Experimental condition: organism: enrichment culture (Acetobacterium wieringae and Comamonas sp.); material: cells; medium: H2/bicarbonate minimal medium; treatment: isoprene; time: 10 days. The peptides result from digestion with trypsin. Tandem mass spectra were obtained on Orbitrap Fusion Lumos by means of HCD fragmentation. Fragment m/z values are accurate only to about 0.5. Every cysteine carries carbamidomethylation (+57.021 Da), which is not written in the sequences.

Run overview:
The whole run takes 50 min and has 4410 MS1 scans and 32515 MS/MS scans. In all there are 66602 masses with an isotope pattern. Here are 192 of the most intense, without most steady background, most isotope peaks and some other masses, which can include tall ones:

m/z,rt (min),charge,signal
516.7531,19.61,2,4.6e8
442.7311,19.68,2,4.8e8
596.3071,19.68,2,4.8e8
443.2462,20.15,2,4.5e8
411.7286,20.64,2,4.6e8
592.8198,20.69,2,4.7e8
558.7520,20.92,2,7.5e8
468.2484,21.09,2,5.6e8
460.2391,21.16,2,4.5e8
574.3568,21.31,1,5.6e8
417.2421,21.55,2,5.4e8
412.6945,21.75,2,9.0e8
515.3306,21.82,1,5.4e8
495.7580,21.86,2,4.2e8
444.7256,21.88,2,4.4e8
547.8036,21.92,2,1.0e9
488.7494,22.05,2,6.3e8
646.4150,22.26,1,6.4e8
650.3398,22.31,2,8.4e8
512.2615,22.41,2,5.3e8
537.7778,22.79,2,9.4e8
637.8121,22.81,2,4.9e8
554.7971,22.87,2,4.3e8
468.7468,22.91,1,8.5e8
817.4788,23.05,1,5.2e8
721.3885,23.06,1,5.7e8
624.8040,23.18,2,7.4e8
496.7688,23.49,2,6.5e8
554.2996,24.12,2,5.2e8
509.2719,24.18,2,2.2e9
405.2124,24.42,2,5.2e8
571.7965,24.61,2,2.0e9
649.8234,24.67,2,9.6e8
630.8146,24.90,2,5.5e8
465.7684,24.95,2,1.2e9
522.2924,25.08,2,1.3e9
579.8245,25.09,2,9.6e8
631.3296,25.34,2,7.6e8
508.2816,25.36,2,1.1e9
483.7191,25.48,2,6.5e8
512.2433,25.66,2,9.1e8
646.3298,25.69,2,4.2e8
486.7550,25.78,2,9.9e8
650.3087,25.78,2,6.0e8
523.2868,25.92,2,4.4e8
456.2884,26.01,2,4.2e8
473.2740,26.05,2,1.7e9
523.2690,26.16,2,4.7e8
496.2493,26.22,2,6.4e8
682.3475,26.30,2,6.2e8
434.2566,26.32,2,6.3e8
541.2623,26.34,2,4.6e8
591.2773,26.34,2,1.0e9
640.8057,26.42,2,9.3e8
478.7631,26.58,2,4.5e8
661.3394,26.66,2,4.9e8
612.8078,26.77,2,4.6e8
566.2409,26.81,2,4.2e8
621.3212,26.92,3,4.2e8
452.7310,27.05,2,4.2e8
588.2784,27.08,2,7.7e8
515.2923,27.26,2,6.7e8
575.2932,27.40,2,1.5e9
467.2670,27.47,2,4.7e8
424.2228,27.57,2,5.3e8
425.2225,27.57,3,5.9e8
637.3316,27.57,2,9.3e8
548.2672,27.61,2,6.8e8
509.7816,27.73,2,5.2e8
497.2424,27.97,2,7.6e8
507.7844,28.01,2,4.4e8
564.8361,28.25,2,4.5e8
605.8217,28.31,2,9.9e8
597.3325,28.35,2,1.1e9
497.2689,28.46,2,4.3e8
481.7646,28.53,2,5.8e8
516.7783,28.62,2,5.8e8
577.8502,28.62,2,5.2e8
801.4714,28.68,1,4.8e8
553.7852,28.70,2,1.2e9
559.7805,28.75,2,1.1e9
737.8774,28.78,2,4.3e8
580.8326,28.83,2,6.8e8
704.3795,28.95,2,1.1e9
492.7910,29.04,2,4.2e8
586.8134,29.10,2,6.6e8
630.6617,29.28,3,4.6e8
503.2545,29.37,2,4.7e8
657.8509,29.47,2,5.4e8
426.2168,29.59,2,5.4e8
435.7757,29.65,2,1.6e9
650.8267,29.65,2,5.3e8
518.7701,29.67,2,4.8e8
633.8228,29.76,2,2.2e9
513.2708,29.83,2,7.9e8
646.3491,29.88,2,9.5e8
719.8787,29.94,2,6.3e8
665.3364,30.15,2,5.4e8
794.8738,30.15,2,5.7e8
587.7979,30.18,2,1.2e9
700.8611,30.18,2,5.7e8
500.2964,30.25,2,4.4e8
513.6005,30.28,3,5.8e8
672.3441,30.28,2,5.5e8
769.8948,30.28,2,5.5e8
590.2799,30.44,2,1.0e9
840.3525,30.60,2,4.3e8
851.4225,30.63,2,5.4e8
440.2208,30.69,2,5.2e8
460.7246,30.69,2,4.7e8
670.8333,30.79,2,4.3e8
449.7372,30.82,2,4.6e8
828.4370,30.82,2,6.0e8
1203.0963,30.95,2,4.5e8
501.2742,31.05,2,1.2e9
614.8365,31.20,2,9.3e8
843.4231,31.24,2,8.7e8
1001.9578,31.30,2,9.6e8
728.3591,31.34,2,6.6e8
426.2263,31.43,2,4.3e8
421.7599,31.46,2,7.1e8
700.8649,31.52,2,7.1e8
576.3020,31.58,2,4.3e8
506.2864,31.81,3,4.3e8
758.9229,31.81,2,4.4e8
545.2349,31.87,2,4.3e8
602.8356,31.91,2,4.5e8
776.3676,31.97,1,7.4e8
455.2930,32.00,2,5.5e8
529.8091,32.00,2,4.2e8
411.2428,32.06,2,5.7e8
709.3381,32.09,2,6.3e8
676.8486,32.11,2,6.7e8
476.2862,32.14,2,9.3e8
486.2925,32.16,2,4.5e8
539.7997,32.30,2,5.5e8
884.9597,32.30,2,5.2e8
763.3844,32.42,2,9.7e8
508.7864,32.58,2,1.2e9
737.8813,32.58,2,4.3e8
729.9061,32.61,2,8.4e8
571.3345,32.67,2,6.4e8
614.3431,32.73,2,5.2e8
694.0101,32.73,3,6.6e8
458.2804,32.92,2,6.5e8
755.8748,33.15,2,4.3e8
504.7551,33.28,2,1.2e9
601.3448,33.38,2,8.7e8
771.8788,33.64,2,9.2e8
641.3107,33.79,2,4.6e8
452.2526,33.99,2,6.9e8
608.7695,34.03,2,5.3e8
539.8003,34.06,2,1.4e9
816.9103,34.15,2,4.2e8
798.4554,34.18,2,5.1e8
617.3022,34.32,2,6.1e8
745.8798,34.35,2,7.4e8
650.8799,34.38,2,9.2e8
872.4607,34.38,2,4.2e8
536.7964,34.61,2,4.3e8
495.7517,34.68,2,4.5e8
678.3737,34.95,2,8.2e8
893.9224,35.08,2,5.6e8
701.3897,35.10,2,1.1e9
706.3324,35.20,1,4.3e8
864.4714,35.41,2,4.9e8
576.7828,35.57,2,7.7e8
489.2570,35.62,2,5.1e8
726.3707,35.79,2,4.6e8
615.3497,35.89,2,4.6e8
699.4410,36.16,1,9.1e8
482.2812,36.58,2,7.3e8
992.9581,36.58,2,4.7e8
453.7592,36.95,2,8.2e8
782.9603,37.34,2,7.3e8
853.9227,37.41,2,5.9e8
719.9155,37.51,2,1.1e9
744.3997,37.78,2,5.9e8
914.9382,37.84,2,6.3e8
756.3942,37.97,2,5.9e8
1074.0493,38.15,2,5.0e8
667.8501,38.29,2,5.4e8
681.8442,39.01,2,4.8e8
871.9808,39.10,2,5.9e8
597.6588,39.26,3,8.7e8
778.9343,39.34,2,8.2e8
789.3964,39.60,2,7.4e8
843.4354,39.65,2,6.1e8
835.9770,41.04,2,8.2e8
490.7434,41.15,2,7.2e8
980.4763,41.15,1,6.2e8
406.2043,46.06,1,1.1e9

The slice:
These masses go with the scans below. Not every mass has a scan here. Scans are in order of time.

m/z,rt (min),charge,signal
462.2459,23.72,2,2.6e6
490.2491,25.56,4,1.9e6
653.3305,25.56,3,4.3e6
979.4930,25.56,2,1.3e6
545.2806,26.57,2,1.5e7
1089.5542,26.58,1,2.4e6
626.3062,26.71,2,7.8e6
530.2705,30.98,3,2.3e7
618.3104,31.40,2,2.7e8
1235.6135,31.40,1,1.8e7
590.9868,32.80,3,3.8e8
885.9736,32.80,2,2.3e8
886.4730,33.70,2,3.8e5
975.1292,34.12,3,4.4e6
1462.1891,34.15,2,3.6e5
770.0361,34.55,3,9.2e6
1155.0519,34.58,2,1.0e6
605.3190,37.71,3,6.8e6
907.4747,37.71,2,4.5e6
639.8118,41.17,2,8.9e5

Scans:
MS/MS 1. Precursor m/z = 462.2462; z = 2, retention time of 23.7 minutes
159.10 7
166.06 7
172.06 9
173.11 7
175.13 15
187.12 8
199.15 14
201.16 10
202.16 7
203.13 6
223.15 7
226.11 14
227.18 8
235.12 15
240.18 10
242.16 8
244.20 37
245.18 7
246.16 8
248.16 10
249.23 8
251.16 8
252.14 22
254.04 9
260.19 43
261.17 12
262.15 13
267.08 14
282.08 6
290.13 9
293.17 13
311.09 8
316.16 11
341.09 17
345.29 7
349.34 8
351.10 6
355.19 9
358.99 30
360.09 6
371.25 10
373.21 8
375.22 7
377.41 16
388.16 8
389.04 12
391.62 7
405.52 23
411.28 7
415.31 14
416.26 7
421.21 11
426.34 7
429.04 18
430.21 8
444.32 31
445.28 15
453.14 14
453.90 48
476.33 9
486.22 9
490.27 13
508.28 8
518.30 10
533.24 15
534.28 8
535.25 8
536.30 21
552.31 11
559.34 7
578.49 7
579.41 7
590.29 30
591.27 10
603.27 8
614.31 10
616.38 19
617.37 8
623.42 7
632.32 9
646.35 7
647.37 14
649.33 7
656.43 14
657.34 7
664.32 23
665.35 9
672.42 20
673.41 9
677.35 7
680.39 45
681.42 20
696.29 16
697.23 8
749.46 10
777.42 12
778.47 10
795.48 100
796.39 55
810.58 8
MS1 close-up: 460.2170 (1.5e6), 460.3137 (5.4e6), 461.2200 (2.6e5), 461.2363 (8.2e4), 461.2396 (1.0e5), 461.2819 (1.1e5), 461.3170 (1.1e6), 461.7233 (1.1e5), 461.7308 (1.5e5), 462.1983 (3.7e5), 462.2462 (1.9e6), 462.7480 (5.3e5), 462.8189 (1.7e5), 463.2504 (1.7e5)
Top hit: KN[Deamidated]GAYELK
ID confidence: confident, 99%
Not ruled out: none in contention
Marked peaks:
m/z 226.11: b2-H2O
m/z 242.16: y2-H2O
m/z 244.20: b2
m/z 260.19: y2
m/z 355.19: b4-NH3
m/z 371.25: y3-H2O
m/z 552.31: y4
m/z 623.42: y5
m/z 646.35: b6-H2O
m/z 664.32: b6
m/z 665.35: b6 M+1
m/z 680.39: y6
m/z 681.42: y6 M+1
m/z 777.42: b7
m/z 795.48: y7
m/z 796.39: y7 M+1

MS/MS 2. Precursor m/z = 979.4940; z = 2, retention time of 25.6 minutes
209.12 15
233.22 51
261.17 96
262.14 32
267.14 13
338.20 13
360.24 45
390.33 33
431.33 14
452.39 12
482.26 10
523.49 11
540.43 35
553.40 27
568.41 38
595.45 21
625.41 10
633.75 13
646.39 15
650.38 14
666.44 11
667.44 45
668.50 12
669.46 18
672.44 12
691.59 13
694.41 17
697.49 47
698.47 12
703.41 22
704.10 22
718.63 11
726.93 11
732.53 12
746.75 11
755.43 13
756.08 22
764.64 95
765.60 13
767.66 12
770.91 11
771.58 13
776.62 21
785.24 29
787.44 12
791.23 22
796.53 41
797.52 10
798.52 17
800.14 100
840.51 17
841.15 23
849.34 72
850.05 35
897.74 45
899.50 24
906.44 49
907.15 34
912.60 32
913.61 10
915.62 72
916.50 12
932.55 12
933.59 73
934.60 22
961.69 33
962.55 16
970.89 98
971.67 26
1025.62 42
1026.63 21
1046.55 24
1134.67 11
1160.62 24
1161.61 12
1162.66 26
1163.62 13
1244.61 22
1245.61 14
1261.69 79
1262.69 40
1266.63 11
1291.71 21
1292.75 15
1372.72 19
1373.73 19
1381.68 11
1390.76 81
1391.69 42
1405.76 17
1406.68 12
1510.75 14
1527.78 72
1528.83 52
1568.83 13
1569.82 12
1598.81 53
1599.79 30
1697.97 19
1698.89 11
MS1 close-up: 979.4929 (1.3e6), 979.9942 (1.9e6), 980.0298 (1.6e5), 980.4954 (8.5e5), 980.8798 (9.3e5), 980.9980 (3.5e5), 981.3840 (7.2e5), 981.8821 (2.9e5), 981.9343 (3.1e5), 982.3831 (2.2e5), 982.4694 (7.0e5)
Top hit: FLVAHETNIHENYKDK
ID confidence: confident, 99%
Not ruled out: none in contention
Marked peaks:
m/z 233.22: a2
m/z 261.17: b2
m/z 360.24: b3
m/z 390.33: y3
m/z 431.33: b4
m/z 540.43: a5
m/z 553.40: y4
m/z 568.41: b5
m/z 650.38: y5-NH3
m/z 667.44: y5
m/z 668.50: y5 M+1
m/z 669.46: a6
m/z 697.49: b6
m/z 698.47: b6 M+1
m/z 764.64: y12^2+
m/z 796.53: y6
m/z 797.52: y6 M+1
m/z 798.52: b7
m/z 800.14: y13^2+
m/z 906.44: y15^2+ or b15^2+
m/z 912.60: b8
m/z 913.61: b8 M+1
m/z 933.59: y7
m/z 934.60: y7 M+1
m/z 970.89: prec-H2O^2+
m/z 1025.62: b9
m/z 1026.63: b9 M+1
m/z 1046.55: y8
m/z 1134.67: a10
m/z 1160.62: y9
m/z 1161.61: y9 M+1
m/z 1162.66: b10
m/z 1163.62: b10 M+1
m/z 1261.69: y10
m/z 1262.69: y10 M+1
m/z 1291.71: b11
m/z 1292.75: b11 M+1
m/z 1372.72: y11-H2O
m/z 1373.73: y11-NH3
m/z 1390.76: y11
m/z 1391.69: y11 M+1
m/z 1405.76: b12
m/z 1406.68: b12 M+1
m/z 1510.75: y12-NH3
m/z 1527.78: y12
m/z 1528.83: y12 M+1
m/z 1568.83: b13
m/z 1569.82: b13 M+1
m/z 1598.81: y13
m/z 1599.79: y13 M+1
m/z 1697.97: y14
m/z 1698.89: y14 M+1

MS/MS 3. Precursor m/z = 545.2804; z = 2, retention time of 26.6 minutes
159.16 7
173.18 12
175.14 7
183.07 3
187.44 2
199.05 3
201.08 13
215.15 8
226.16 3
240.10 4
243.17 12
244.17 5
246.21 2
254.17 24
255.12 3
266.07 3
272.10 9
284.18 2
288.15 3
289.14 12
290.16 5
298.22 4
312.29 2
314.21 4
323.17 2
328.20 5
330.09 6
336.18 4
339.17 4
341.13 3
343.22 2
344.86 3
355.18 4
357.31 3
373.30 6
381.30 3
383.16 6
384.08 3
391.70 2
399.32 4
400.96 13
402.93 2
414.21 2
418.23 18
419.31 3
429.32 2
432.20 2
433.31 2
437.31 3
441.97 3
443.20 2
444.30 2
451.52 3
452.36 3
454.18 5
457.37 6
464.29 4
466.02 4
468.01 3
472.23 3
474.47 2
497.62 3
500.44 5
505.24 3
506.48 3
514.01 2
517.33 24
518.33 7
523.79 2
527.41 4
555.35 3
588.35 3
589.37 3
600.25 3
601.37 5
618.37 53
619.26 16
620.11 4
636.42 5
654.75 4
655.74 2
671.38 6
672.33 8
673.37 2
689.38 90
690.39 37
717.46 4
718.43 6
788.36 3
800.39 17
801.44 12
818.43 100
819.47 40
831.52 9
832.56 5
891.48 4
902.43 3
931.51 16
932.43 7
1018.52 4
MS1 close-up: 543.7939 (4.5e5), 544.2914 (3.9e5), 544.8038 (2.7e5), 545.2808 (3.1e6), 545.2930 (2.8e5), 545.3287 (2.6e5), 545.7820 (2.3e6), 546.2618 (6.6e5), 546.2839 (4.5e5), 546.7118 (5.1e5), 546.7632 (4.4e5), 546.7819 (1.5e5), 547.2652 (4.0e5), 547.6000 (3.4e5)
Top hit: ASIEATVENR
ID confidence: confident, 99%
Not ruled out: none in contention
Marked peaks:
m/z 159.16: b2
m/z 175.14: y1
m/z 254.17: b3-H2O
m/z 272.10: b3
m/z 289.14: y2
m/z 373.30: a4
m/z 383.16: b4-H2O
m/z 400.96: y7-H2O^2+
m/z 418.23: y3
m/z 419.31: y3 M+1
m/z 472.23: b5
m/z 517.33: y4
m/z 518.33: y4 M+1
m/z 555.35: b6-H2O
m/z 601.37: y5-NH3
m/z 618.37: y5
m/z 619.26: y5 M+1
m/z 671.38: y6-H2O
m/z 689.38: y6
m/z 690.39: y6 M+1
m/z 800.39: y7-H2O
m/z 818.43: y7
m/z 819.47: y7 M+1
m/z 931.51: y8
m/z 932.43: y8 M+1
m/z 1018.52: y9

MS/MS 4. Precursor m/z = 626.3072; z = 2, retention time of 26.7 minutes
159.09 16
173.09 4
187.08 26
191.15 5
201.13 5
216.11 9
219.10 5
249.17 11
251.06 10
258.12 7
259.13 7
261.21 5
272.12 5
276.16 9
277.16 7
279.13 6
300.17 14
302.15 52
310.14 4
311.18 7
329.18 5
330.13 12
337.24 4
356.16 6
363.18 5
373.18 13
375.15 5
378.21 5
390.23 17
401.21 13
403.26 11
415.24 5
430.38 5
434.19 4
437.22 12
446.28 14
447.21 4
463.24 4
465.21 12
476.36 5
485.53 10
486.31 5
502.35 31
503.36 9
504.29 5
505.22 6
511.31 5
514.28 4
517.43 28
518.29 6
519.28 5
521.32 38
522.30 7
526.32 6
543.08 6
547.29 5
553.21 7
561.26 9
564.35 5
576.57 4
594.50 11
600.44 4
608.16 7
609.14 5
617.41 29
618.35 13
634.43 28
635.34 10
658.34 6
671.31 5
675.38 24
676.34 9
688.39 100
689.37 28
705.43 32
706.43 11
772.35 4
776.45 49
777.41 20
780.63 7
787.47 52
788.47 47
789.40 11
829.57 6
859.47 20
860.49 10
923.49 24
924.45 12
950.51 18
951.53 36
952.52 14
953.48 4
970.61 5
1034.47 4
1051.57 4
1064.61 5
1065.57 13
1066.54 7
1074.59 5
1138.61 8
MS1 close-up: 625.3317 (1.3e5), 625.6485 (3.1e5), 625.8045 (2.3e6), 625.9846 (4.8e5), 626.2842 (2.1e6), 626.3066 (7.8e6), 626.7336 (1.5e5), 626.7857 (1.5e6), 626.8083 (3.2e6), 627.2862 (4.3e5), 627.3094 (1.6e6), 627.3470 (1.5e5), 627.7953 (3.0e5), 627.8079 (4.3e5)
Top hit: LSQM[Oxidation]AAIMNEK
ID confidence: confident, 99%
Not ruled out: none in contention
Marked peaks:
m/z 173.09: a2
m/z 201.13: b2
m/z 258.12: y2-H2O
m/z 276.16: y2
m/z 311.18: b3-H2O
m/z 329.18: b3
m/z 373.18: y3-NH3
m/z 390.23: y3
m/z 476.36: b4
m/z 521.32: y4
m/z 522.30: y4 M+1
m/z 526.32: y9^2+
m/z 547.29: b5
m/z 617.41: prec-H2O^2+
m/z 634.43: y5
m/z 635.34: y5 M+1
m/z 688.39: y6-NH3
m/z 689.37: y6-NH3 M+1
m/z 705.43: y6
m/z 706.43: y6 M+1
m/z 776.45: y7
m/z 777.41: y7 M+1
m/z 923.49: y8
m/z 924.45: y8 M+1
m/z 1034.47: y9-NH3
m/z 1051.57: y9
m/z 1138.61: y10

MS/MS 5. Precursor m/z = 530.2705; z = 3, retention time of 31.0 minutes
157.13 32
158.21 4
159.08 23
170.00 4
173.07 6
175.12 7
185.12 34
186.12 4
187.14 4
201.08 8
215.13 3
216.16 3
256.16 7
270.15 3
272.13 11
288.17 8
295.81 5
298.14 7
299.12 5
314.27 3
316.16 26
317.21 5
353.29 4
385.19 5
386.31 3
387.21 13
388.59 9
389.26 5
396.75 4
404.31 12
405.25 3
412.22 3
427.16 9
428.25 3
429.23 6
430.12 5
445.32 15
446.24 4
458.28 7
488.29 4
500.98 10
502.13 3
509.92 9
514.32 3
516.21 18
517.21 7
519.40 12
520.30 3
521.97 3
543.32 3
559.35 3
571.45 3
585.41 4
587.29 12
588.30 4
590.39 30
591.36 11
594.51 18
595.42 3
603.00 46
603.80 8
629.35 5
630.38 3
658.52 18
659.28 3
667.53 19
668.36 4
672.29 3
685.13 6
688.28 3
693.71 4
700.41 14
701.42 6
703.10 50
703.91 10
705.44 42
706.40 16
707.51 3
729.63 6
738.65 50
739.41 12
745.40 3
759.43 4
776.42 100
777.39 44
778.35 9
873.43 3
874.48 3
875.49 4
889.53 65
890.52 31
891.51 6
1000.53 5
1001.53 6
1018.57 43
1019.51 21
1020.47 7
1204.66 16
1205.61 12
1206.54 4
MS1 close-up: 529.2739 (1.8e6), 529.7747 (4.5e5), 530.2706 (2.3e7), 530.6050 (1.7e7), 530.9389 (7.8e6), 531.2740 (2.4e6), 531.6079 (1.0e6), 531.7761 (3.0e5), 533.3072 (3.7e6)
Top hit: unassigned

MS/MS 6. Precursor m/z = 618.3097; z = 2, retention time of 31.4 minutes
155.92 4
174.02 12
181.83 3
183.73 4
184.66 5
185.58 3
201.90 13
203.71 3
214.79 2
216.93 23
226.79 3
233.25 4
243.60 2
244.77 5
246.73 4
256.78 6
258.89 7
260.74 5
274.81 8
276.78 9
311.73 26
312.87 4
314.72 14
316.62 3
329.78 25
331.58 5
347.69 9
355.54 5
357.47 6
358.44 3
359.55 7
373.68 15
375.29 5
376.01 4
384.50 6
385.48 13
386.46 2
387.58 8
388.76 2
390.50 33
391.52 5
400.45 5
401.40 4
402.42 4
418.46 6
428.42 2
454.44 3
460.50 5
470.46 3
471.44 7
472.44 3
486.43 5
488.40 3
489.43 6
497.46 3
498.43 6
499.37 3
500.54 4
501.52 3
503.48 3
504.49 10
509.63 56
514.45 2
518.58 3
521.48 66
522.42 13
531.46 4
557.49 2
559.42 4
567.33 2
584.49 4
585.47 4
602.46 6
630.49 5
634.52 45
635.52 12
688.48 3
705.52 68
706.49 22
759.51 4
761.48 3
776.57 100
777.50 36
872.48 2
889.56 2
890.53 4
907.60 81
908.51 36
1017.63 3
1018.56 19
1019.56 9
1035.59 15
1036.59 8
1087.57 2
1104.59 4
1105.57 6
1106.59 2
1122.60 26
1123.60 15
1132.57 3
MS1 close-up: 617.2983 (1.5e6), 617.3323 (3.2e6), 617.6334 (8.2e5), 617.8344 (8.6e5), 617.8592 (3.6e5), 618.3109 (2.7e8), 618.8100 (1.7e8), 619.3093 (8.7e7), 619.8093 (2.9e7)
Compared with scan 4, the neutral mass is about 15.99 Da lighter. Shared peaks include that scan's y3, y4, y5, y6 and y7. Shifted by that mass: scan 4's b4 to 460.50, b5 to 531.46, y8 to 907.60, y9 to 1035.59, y10 to 1122.60.
Top hit: LSQMAAIMNEK
ID confidence: confident, 99%
Not ruled out: none in contention
Marked peaks:
m/z 390.50: y3
m/z 391.52: y3 M+1
m/z 460.50: b4
m/z 509.63: y9-H2O^2+
m/z 514.45: b5-NH3
m/z 521.48: y4
m/z 522.42: y4 M+1
m/z 531.46: b5
m/z 584.49: b6-H2O
m/z 585.47: b6-NH3
m/z 602.46: b6
m/z 634.52: y5
m/z 635.52: y5 M+1
m/z 688.48: y6-NH3
m/z 705.52: y6
m/z 706.49: y6 M+1
m/z 759.51: y7-NH3
m/z 776.57: y7
m/z 777.50: y7 M+1
m/z 889.56: y8-H2O
m/z 890.53: y8-NH3
m/z 907.60: y8
m/z 908.51: y8 M+1
m/z 1017.63: y9-H2O
m/z 1018.56: y9-NH3
m/z 1019.56: y9-NH3 M+1
m/z 1035.59: y9
m/z 1036.59: y9 M+1
m/z 1122.60: y10
m/z 1123.60: y10 M+1

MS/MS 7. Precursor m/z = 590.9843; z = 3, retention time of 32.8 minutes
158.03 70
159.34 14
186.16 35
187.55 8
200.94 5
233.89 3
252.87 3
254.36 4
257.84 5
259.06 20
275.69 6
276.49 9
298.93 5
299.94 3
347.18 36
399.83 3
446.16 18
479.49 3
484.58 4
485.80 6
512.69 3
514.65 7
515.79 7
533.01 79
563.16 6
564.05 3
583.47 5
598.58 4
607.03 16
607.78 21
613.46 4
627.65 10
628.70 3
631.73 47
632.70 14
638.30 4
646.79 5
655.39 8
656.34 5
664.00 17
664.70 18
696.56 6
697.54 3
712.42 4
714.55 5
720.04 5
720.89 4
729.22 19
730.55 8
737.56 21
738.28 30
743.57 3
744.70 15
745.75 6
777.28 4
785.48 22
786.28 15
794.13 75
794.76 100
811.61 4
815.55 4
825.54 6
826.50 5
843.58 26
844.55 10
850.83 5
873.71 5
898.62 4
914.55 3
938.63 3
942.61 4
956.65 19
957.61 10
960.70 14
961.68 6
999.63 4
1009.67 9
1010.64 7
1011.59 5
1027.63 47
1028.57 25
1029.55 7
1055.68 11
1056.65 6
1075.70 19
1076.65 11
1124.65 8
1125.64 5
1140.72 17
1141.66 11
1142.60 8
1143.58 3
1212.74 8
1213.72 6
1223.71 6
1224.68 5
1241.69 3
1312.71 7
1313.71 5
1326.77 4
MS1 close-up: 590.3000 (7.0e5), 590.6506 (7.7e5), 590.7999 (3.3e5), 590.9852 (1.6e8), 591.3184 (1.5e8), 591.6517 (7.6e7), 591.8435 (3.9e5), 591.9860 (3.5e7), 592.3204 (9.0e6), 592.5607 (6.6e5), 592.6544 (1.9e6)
Top hit: AILFNHDSEIVSVAQK
ID confidence: confident, 99%
Not ruled out: none in contention
Marked peaks:
m/z 607.03: y11^2+
m/z 613.46: y6-H2O
m/z 631.73: y6
m/z 632.70: y6 M+1
m/z 664.00: y12^2+ or b12^2+
m/z 696.56: b6
m/z 697.54: b6 M+1
m/z 737.56: y13^2+
m/z 744.70: y7
m/z 745.75: y7 M+1
m/z 794.13: y14^2+
m/z 811.61: b7
m/z 873.71: y8
m/z 898.62: b8
m/z 942.61: y9-H2O
m/z 960.70: y9
m/z 961.68: y9 M+1
m/z 1009.67: b9-H2O
m/z 1027.63: b9
m/z 1028.57: b9 M+1
m/z 1075.70: y10
m/z 1076.65: y10 M+1
m/z 1140.72: b10
m/z 1141.66: b10 M+1
m/z 1212.74: y11
m/z 1213.72: y11 M+1

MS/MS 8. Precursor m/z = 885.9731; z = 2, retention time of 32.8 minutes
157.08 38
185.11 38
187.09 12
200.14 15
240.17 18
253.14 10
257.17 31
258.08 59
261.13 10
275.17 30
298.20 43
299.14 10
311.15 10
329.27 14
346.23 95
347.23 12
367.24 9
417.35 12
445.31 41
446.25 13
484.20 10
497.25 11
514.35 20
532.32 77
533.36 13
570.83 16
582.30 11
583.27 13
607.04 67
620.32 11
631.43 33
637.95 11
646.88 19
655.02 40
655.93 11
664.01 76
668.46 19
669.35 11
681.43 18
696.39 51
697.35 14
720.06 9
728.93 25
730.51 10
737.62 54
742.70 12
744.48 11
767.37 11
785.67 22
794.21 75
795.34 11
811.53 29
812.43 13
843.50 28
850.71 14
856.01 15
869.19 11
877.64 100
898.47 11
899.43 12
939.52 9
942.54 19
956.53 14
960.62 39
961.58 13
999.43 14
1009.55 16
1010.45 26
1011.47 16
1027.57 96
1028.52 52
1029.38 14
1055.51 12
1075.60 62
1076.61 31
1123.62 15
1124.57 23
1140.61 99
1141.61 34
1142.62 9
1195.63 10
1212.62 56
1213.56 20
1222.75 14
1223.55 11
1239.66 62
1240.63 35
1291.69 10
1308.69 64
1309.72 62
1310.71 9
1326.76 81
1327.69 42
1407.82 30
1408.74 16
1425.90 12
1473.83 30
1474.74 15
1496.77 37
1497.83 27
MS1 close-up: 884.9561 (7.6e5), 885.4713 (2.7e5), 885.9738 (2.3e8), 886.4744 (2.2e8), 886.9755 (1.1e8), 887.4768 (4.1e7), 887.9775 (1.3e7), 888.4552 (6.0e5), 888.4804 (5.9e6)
Same neutral mass as scan 7, in a different charge state and at about the same time. The peaks in common include that scan's y6, y7, y9, y10, y11, y11^2+, y13^2+ and y14^2+.
Top hit: AILFNHDSEIVSVAQK
ID confidence: confident, 99%
Not ruled out: none in contention
Marked peaks:
m/z 157.08: a2
m/z 185.11: b2
m/z 257.17: y2-H2O
m/z 275.17: y2
m/z 298.20: b3
m/z 346.23: y3
m/z 417.35: a4
m/z 445.31: y4 or b4
m/z 514.35: y5-H2O or b9^2+
m/z 532.32: y5
m/z 533.36: y5 M+1
m/z 607.04: y11^2+
m/z 631.43: y6
m/z 664.01: y12^2+ or b12^2+
m/z 668.46: a6
m/z 696.39: b6
m/z 697.35: b6 M+1
m/z 737.62: y13^2+
m/z 744.48: y7
m/z 794.21: y14^2+
m/z 811.53: b7
m/z 812.43: b7 M+1
m/z 850.71: y15^2+
m/z 898.47: b8
m/z 942.54: y9-H2O
m/z 960.62: y9
m/z 961.58: y9 M+1
m/z 1009.55: b9-H2O
m/z 1010.45: b9-NH3
m/z 1011.47: b9-NH3 M+1
m/z 1027.57: b9
m/z 1028.52: b9 M+1
m/z 1075.60: y10
m/z 1076.61: y10 M+1
m/z 1123.62: b10-NH3
m/z 1140.61: b10
m/z 1141.61: b10 M+1
m/z 1195.63: y11-NH3
m/z 1212.62: y11
m/z 1213.56: y11 M+1
m/z 1239.66: b11
m/z 1240.63: b11 M+1
m/z 1308.69: b12-H2O
m/z 1309.72: b12-H2O M+1
m/z 1326.76: y12
m/z 1327.69: y12 M+1
m/z 1425.90: b13
m/z 1473.83: y13
m/z 1474.74: y13 M+1
m/z 1496.77: b14
m/z 1497.83: b14 M+1

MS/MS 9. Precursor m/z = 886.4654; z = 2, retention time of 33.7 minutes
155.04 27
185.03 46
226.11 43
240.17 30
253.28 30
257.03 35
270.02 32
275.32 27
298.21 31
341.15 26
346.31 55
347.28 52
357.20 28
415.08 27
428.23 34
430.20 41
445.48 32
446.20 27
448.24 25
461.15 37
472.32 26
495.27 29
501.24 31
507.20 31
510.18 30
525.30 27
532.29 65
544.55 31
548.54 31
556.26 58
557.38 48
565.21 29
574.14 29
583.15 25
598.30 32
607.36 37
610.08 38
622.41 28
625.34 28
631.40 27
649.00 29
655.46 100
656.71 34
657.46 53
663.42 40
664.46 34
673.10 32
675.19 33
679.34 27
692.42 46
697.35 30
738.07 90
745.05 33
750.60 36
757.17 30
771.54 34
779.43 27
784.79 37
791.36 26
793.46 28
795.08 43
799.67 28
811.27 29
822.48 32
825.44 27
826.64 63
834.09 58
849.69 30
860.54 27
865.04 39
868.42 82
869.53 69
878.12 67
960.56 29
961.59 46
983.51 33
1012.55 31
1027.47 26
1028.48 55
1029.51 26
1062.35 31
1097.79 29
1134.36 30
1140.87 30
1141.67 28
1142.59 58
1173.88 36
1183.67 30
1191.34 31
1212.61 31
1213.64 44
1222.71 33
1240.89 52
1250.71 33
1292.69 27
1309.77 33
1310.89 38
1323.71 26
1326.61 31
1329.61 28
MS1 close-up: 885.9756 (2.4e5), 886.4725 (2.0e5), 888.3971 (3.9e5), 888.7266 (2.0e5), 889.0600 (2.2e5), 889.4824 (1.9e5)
Relative to scan 8, the neutral mass is about 0.98 Da heavier. The peaks in common include scan 8's b3, y2, y3, y5, y6, y9, y11 and y13^2+.
Top hit: AILFN[Deamidated]HDSEIVSVAQK
ID confidence: possible, 55%
Not ruled out: something else (possible, 45%)
Marked peaks:
m/z 185.03: b2
m/z 275.32: y2
m/z 298.21: b3
m/z 346.31: y3
m/z 445.48: y4 or b4
m/z 532.29: y5
m/z 631.40: y6
m/z 679.34: b6-H2O
m/z 697.35: b6
m/z 738.07: y13^2+
m/z 960.56: y9
m/z 1028.48: b9
m/z 1029.51: b9 M+1
m/z 1212.61: y11

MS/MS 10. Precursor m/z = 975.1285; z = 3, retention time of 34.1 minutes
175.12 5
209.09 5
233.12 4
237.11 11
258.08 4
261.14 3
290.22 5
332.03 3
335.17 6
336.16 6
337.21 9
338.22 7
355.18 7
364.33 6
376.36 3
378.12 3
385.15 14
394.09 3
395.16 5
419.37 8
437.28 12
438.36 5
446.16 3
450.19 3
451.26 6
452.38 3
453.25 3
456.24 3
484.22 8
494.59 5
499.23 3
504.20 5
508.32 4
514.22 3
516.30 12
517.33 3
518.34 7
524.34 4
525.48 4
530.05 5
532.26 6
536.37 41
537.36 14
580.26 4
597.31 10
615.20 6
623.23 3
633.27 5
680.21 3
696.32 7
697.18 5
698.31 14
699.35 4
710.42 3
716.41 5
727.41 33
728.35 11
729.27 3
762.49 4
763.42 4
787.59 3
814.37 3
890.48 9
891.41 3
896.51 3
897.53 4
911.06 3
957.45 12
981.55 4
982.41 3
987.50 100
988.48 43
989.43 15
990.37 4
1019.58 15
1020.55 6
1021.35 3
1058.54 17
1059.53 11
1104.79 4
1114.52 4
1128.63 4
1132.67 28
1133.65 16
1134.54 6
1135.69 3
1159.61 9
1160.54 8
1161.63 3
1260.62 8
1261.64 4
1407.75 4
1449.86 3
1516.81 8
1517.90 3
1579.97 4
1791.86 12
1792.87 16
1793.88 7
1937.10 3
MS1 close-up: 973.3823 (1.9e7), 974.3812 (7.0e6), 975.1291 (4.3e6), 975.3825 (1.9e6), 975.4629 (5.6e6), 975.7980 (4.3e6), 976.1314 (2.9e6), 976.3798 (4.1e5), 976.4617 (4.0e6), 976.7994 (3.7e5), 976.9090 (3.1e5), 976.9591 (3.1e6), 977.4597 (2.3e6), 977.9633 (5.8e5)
Top hit: HVTVVPEQELPDGDFTTAPYPNPEDR
ID confidence: confident, 99%
Not ruled out: none in contention
Marked peaks:
m/z 175.12: y1
m/z 209.09: a2
m/z 237.11: b2
m/z 290.22: y2
m/z 364.33: y6^2+
m/z 437.28: b4
m/z 438.36: b4 M+1
m/z 499.23: y4-NH3
m/z 516.30: y4
m/z 517.33: y4 M+1
m/z 518.34: b5-H2O
m/z 536.37: b5
m/z 537.36: b5 M+1
m/z 710.42: y6-NH3
m/z 727.41: y6
m/z 728.35: y6 M+1
m/z 762.49: b7
m/z 890.48: y7 or b8
m/z 896.51: y16^2+
m/z 987.50: y8
m/z 988.48: y8 M+1
m/z 1019.58: b9
m/z 1020.55: b9 M+1
m/z 1058.54: y9
m/z 1059.53: y9 M+1
m/z 1132.67: b10
m/z 1133.65: b10 M+1
m/z 1159.61: y10
m/z 1160.54: y10 M+1
m/z 1260.62: y11
m/z 1261.64: y11 M+1
m/z 1407.75: y12
m/z 1516.81: b14
m/z 1517.90: b14 M+1
m/z 1791.86: y16
m/z 1792.87: y16 M+1
m/z 1937.10: b18

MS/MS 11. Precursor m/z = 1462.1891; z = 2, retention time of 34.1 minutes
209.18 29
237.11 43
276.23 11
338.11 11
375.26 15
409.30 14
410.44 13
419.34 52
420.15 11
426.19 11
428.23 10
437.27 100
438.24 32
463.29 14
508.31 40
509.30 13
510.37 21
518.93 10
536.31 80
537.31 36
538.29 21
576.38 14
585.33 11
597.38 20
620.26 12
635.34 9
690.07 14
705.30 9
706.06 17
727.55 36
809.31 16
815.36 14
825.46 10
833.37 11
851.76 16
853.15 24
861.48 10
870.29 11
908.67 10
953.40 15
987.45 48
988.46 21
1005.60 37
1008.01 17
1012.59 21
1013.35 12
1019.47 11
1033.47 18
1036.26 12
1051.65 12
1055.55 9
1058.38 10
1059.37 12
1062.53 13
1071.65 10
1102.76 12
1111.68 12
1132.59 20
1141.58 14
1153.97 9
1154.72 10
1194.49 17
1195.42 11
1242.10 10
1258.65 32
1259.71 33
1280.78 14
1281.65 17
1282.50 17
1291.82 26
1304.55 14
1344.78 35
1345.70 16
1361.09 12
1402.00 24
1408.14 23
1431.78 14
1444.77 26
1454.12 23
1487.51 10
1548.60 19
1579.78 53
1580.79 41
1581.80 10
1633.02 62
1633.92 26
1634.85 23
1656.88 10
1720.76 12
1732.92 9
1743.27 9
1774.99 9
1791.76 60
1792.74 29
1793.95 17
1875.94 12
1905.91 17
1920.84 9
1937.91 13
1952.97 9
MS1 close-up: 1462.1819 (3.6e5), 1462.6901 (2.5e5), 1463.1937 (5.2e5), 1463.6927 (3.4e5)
The same neutral mass as scan 10, at another charge and at about the same time. Shared peaks include that scan's b4, b5, b9, b10, y6, y8, y9 and y16.
Top hit: HVTVVPEQELPDGDFTTAPYPNPEDR
ID confidence: confident, 99%
Not ruled out: none in contention
Marked peaks:
m/z 209.18: a2
m/z 237.11: b2
m/z 338.11: b3
m/z 409.30: a4
m/z 419.34: y3
m/z 420.15: y3 M+1
m/z 437.27: b4
m/z 438.24: b4 M+1
m/z 508.31: a5
m/z 536.31: b5
m/z 537.31: b5 M+1
m/z 727.55: y6
m/z 987.45: y8
m/z 988.46: y8 M+1
m/z 1019.47: b9
m/z 1058.38: y9
m/z 1132.59: b10
m/z 1141.58: y10-H2O
m/z 1344.78: b12
m/z 1345.70: b12 M+1
m/z 1579.78: y14
m/z 1580.79: y14 M+1
m/z 1791.76: y16
m/z 1792.74: y16 M+1

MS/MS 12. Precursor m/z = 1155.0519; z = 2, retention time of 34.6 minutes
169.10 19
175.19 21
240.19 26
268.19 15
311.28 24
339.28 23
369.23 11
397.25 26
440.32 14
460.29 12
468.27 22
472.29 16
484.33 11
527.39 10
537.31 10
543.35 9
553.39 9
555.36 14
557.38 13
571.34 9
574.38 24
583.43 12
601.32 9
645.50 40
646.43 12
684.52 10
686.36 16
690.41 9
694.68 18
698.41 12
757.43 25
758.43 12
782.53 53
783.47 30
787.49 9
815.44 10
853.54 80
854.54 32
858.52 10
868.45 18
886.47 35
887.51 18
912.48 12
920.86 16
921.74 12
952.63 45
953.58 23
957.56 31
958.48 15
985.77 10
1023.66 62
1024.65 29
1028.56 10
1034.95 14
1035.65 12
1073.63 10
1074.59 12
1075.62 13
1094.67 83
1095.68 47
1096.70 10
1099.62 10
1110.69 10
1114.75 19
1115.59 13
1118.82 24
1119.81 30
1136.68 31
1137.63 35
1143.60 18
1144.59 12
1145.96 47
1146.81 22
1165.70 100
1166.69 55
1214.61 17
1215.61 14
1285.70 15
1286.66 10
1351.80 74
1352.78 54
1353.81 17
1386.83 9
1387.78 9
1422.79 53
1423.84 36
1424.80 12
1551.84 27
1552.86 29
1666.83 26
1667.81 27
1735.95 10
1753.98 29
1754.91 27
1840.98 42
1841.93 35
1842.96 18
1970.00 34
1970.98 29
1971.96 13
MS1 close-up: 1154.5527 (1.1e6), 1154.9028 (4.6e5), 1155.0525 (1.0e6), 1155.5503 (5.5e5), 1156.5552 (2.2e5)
Top hit: APAVESSDEAWAAAVAHANAVDR with an M+1 precursor
ID confidence: confident, 99%
Not ruled out: none in contention
Marked peaks:
m/z 169.10: b2
m/z 175.19: y1
m/z 240.19: b3
m/z 311.28: a4
m/z 339.28: b4
m/z 440.32: a5
m/z 460.29: y4
m/z 468.27: b5
m/z 527.39: a6
m/z 537.31: b6-H2O
m/z 555.36: b6
m/z 557.38: y5-NH3
m/z 574.38: y5
m/z 583.43: y12^2+
m/z 645.50: y6
m/z 646.43: y6 M+1
m/z 757.43: b8
m/z 758.43: b8 M+1
m/z 782.53: y7
m/z 783.47: y7 M+1
m/z 853.54: y8
m/z 854.54: y8 M+1
m/z 858.52: a9
m/z 868.45: b9-H2O
m/z 886.47: b9
m/z 887.51: b9 M+1
m/z 952.63: y9
m/z 953.58: y9 M+1
m/z 957.56: b10
m/z 958.48: b10 M+1
m/z 985.77: y19^2+
m/z 1023.66: y10
m/z 1024.65: y10 M+1
m/z 1094.67: y11
m/z 1095.68: y11 M+1
m/z 1143.60: b11
m/z 1144.59: b11 M+1
m/z 1145.96: prec-H2O^2+
m/z 1165.70: y12
m/z 1166.69: y12 M+1
m/z 1214.61: b12
m/z 1215.61: b12 M+1
m/z 1285.70: b13
m/z 1286.66: b13 M+1
m/z 1351.80: y13
m/z 1352.78: y13 M+1
m/z 1422.79: y14
m/z 1423.84: y14 M+1
m/z 1551.84: y15
m/z 1552.86: y15 M+1
m/z 1666.83: y16
m/z 1667.81: y16 M+1
m/z 1735.95: y17-H2O
m/z 1753.98: y17
m/z 1754.91: y17 M+1
m/z 1840.98: y18
m/z 1841.93: y18 M+1
m/z 1970.00: y19
m/z 1970.98: y19 M+1

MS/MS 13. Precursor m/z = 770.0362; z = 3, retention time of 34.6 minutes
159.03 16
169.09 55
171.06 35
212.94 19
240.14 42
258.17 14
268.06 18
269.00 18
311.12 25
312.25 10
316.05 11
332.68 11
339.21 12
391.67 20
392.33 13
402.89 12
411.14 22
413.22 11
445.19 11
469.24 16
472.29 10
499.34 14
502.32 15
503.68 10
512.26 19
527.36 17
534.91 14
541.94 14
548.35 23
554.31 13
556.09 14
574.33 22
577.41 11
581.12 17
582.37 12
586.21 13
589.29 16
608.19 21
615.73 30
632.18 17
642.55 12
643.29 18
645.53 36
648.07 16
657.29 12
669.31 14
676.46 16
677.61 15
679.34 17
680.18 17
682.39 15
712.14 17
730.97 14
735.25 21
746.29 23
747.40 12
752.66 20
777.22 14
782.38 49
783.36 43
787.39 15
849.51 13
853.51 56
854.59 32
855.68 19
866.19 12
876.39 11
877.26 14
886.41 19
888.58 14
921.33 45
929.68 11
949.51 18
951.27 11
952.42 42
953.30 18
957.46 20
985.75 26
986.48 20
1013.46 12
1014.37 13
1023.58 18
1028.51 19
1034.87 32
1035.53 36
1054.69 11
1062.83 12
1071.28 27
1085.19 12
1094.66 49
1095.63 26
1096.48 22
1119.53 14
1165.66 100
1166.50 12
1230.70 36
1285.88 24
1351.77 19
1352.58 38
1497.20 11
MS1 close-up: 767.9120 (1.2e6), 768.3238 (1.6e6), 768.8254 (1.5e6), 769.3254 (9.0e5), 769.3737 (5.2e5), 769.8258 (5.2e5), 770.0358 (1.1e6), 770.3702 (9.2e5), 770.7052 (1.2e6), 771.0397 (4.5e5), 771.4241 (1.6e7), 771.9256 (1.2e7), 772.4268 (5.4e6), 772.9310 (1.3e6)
Top hit: APAVESSDEAWAAAVAHANAVDR
ID confidence: confident, 99%
Not ruled out: none in contention
Marked peaks:
m/z 159.03: imm W
m/z 169.09: b2
m/z 240.14: b3
m/z 339.21: b4
m/z 574.33: y5
m/z 643.29: b13^2+
m/z 645.53: y6
m/z 676.46: y13^2+
m/z 712.14: y14^2+
m/z 782.38: y7
m/z 853.51: y8
m/z 854.59: y8 M+1
m/z 886.41: b9
m/z 921.33: y18^2+
m/z 952.42: y9
m/z 953.30: y9 M+1
m/z 957.46: b10
m/z 985.75: y19^2+
m/z 1023.58: y10
m/z 1034.87: y20^2+
m/z 1094.66: y11
m/z 1095.63: y11 M+1
m/z 1119.53: y22^2+
m/z 1165.66: y12
m/z 1166.50: y12 M+1
m/z 1351.77: y13

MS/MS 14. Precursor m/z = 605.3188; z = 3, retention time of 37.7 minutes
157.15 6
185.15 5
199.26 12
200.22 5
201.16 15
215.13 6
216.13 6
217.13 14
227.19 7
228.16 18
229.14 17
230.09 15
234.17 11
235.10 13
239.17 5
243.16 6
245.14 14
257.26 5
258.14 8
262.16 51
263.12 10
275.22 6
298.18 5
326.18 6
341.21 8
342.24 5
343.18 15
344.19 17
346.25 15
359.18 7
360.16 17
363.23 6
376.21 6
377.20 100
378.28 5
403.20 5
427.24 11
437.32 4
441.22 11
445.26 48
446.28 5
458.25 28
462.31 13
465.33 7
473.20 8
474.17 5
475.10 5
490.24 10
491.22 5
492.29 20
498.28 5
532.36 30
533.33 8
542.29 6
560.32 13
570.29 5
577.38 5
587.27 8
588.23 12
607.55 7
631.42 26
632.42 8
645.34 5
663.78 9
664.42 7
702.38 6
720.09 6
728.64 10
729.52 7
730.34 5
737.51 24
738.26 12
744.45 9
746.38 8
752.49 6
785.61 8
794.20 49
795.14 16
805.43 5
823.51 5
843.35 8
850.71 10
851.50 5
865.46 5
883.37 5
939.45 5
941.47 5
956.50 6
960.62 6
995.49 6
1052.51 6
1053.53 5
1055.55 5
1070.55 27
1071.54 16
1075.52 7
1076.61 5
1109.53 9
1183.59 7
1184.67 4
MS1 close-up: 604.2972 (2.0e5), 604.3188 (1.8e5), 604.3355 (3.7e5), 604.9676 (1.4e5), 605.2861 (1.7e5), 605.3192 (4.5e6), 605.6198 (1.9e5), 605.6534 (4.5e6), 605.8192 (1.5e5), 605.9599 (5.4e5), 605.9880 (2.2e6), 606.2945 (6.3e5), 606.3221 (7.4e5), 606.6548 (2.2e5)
Compared with scan 8, the neutral mass is about 43.00 Da heavier. The peaks in common include that scan's y5, y6, y7, y9, y10, y13^2+, y14^2+ and y15^2+. Shifted by that mass: scan 8's b2 to 228.16, b3 to 341.21, b8 to 941.47, b9 to 1070.55, b10 to 1183.59.
Top hit: [Carbamyl]-AILFNHDSEIVSVAQK
ID confidence: probable, 85%
Not ruled out: something else (unlikely, 15%)
Marked peaks:
m/z 228.16: b2
m/z 258.14: y2-NH3
m/z 275.22: y2
m/z 341.21: b3
m/z 346.25: y3
m/z 445.26: y4
m/z 446.28: y4 M+1
m/z 462.31: b8-H2O^2+
m/z 492.29: y13^3+
m/z 532.36: y5
m/z 533.33: y5 M+1
m/z 631.42: y6
m/z 632.42: y6 M+1
m/z 663.78: y12^2+
m/z 728.64: y13-H2O^2+
m/z 737.51: y13^2+
m/z 744.45: y7
m/z 794.20: y14^2+
m/z 850.71: y15^2+
m/z 941.47: b8
m/z 960.62: y9
m/z 1052.51: b9-H2O
m/z 1070.55: b9
m/z 1071.54: b9 M+1
m/z 1075.52: y10
m/z 1076.61: y10 M+1
m/z 1183.59: b10
m/z 1184.67: b10 M+1

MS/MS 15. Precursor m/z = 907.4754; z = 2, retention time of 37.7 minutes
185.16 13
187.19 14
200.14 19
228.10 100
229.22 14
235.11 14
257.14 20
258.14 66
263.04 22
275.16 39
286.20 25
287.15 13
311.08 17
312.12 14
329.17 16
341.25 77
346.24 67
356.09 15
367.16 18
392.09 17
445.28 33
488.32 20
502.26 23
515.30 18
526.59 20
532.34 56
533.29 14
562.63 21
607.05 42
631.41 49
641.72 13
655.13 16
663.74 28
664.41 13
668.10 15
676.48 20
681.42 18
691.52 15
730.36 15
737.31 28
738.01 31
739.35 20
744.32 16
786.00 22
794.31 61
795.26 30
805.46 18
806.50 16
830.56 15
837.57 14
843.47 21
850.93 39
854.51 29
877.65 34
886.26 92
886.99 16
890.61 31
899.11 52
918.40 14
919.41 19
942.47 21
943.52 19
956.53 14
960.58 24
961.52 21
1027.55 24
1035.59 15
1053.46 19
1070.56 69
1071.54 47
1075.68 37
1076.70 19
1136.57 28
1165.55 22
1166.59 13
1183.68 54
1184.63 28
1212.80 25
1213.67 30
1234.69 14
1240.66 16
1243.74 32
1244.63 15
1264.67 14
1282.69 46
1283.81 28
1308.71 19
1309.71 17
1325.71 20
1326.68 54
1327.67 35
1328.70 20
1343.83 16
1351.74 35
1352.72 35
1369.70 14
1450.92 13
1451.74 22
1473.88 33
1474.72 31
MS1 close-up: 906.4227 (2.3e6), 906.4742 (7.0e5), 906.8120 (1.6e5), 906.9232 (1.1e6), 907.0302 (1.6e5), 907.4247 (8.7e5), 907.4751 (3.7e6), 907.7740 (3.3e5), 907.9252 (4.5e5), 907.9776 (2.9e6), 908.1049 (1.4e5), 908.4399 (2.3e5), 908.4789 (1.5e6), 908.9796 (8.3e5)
Same neutral mass as scan 14, in a different charge state and at about the same time. Shared peaks include that scan's b10, y2, y3, y4, y5, y6, y9 and y10.
Top hit: [Carbamyl]-AILFNHDSEIVSVAQK
ID confidence: probable, 85%
Not ruled out: something else (unlikely, 15%)
Marked peaks:
m/z 200.14: a2
m/z 228.10: b2
m/z 257.14: y2-H2O
m/z 275.16: y2
m/z 329.17: y3-NH3
m/z 341.25: b3
m/z 346.24: y3
m/z 445.28: y4
m/z 488.32: b4
m/z 515.30: y5-NH3
m/z 532.34: y5
m/z 533.29: y5 M+1
m/z 607.05: y11^2+
m/z 631.41: y6
m/z 739.35: b6
m/z 854.51: b7
m/z 960.58: y9
m/z 1053.46: b9-NH3
m/z 1070.56: b9
m/z 1071.54: b9 M+1
m/z 1075.68: y10
m/z 1076.70: y10 M+1
m/z 1165.55: b10-H2O
m/z 1183.68: b10
m/z 1184.63: b10 M+1
m/z 1212.80: y11
m/z 1264.67: b11-H2O
m/z 1282.69: b11
m/z 1283.81: b11 M+1
m/z 1308.71: y12-H2O
m/z 1326.68: y12
m/z 1327.67: y12 M+1
m/z 1351.74: b12-H2O
m/z 1352.72: b12-H2O M+1
m/z 1369.70: b12
m/z 1451.74: b13-NH3
m/z 1473.88: y13
m/z 1474.72: y13 M+1

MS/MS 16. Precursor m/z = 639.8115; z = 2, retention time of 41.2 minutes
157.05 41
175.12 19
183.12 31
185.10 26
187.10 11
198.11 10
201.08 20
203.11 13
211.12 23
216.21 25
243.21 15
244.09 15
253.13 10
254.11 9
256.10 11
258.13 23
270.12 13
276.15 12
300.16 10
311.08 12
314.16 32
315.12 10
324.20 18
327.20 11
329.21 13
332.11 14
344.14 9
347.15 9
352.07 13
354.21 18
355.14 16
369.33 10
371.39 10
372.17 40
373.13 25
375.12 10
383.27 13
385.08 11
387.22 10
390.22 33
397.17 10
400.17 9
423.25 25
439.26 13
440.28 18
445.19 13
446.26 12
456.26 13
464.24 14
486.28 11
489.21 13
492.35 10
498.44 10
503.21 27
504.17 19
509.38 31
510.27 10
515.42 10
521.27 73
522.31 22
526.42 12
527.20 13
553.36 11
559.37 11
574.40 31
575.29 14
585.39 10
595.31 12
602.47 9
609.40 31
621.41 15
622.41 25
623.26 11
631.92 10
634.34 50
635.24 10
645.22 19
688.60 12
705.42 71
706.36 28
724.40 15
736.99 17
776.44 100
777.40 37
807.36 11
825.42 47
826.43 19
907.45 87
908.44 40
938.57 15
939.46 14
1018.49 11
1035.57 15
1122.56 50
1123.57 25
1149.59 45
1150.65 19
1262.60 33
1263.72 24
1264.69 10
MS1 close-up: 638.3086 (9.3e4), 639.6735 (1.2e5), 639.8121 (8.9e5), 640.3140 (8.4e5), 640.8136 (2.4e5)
Compared with scan 6, the neutral mass is about 43.00 Da heavier. Recurring here: scan 6's y3, y4, y5, y6, y7, y8, y9 and y10. Moved by the same mass: that scan's b4 to 503.21, b5 to 574.40.
Top hit: [Carbamyl]-LSQMAAIMNEK
ID confidence: probable, 90%
Not ruled out: none in contention
Marked peaks:
m/z 157.05: b1
m/z 216.21: a2
m/z 258.13: y2-H2O
m/z 276.15: y2
m/z 344.14: a3
m/z 354.21: b3-H2O
m/z 372.17: b3
m/z 390.22: y3
m/z 486.28: b4-NH3
m/z 503.21: b4
m/z 521.27: y4
m/z 522.31: y4 M+1
m/z 574.40: b5
m/z 575.29: b5 M+1
m/z 634.34: y5
m/z 635.24: y5 M+1
m/z 705.42: y6
m/z 706.36: y6 M+1
m/z 776.44: y7
m/z 777.40: y7 M+1
m/z 907.45: y8
m/z 908.44: y8 M+1
m/z 1018.49: y9-NH3
m/z 1035.57: y9
m/z 1122.56: y10
m/z 1123.57: y10 M+1

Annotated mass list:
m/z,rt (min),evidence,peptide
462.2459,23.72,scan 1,KN[Deamidated]GAYELK
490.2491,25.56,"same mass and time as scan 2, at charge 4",FLVAHETNIHENYKDK
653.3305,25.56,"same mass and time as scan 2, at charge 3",FLVAHETNIHENYKDK
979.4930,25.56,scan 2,FLVAHETNIHENYKDK
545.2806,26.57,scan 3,ASIEATVENR
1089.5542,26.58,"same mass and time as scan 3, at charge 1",ASIEATVENR
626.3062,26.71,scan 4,LSQM[Oxidation]AAIMNEK
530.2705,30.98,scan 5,not assigned
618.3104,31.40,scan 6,LSQMAAIMNEK
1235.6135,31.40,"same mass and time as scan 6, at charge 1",LSQMAAIMNEK
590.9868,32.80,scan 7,AILFNHDSEIVSVAQK
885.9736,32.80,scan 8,AILFNHDSEIVSVAQK
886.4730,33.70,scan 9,AILFN[Deamidated]HDSEIVSVAQK (uncertain)
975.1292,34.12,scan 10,HVTVVPEQELPDGDFTTAPYPNPEDR
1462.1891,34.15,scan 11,HVTVVPEQELPDGDFTTAPYPNPEDR
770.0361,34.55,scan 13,APAVESSDEAWAAAVAHANAVDR
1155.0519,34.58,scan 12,APAVESSDEAWAAAVAHANAVDR with an M+1 precursor
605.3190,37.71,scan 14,[Carbamyl]-AILFNHDSEIVSVAQK
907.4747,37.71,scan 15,[Carbamyl]-AILFNHDSEIVSVAQK
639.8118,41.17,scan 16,[Carbamyl]-LSQMAAIMNEK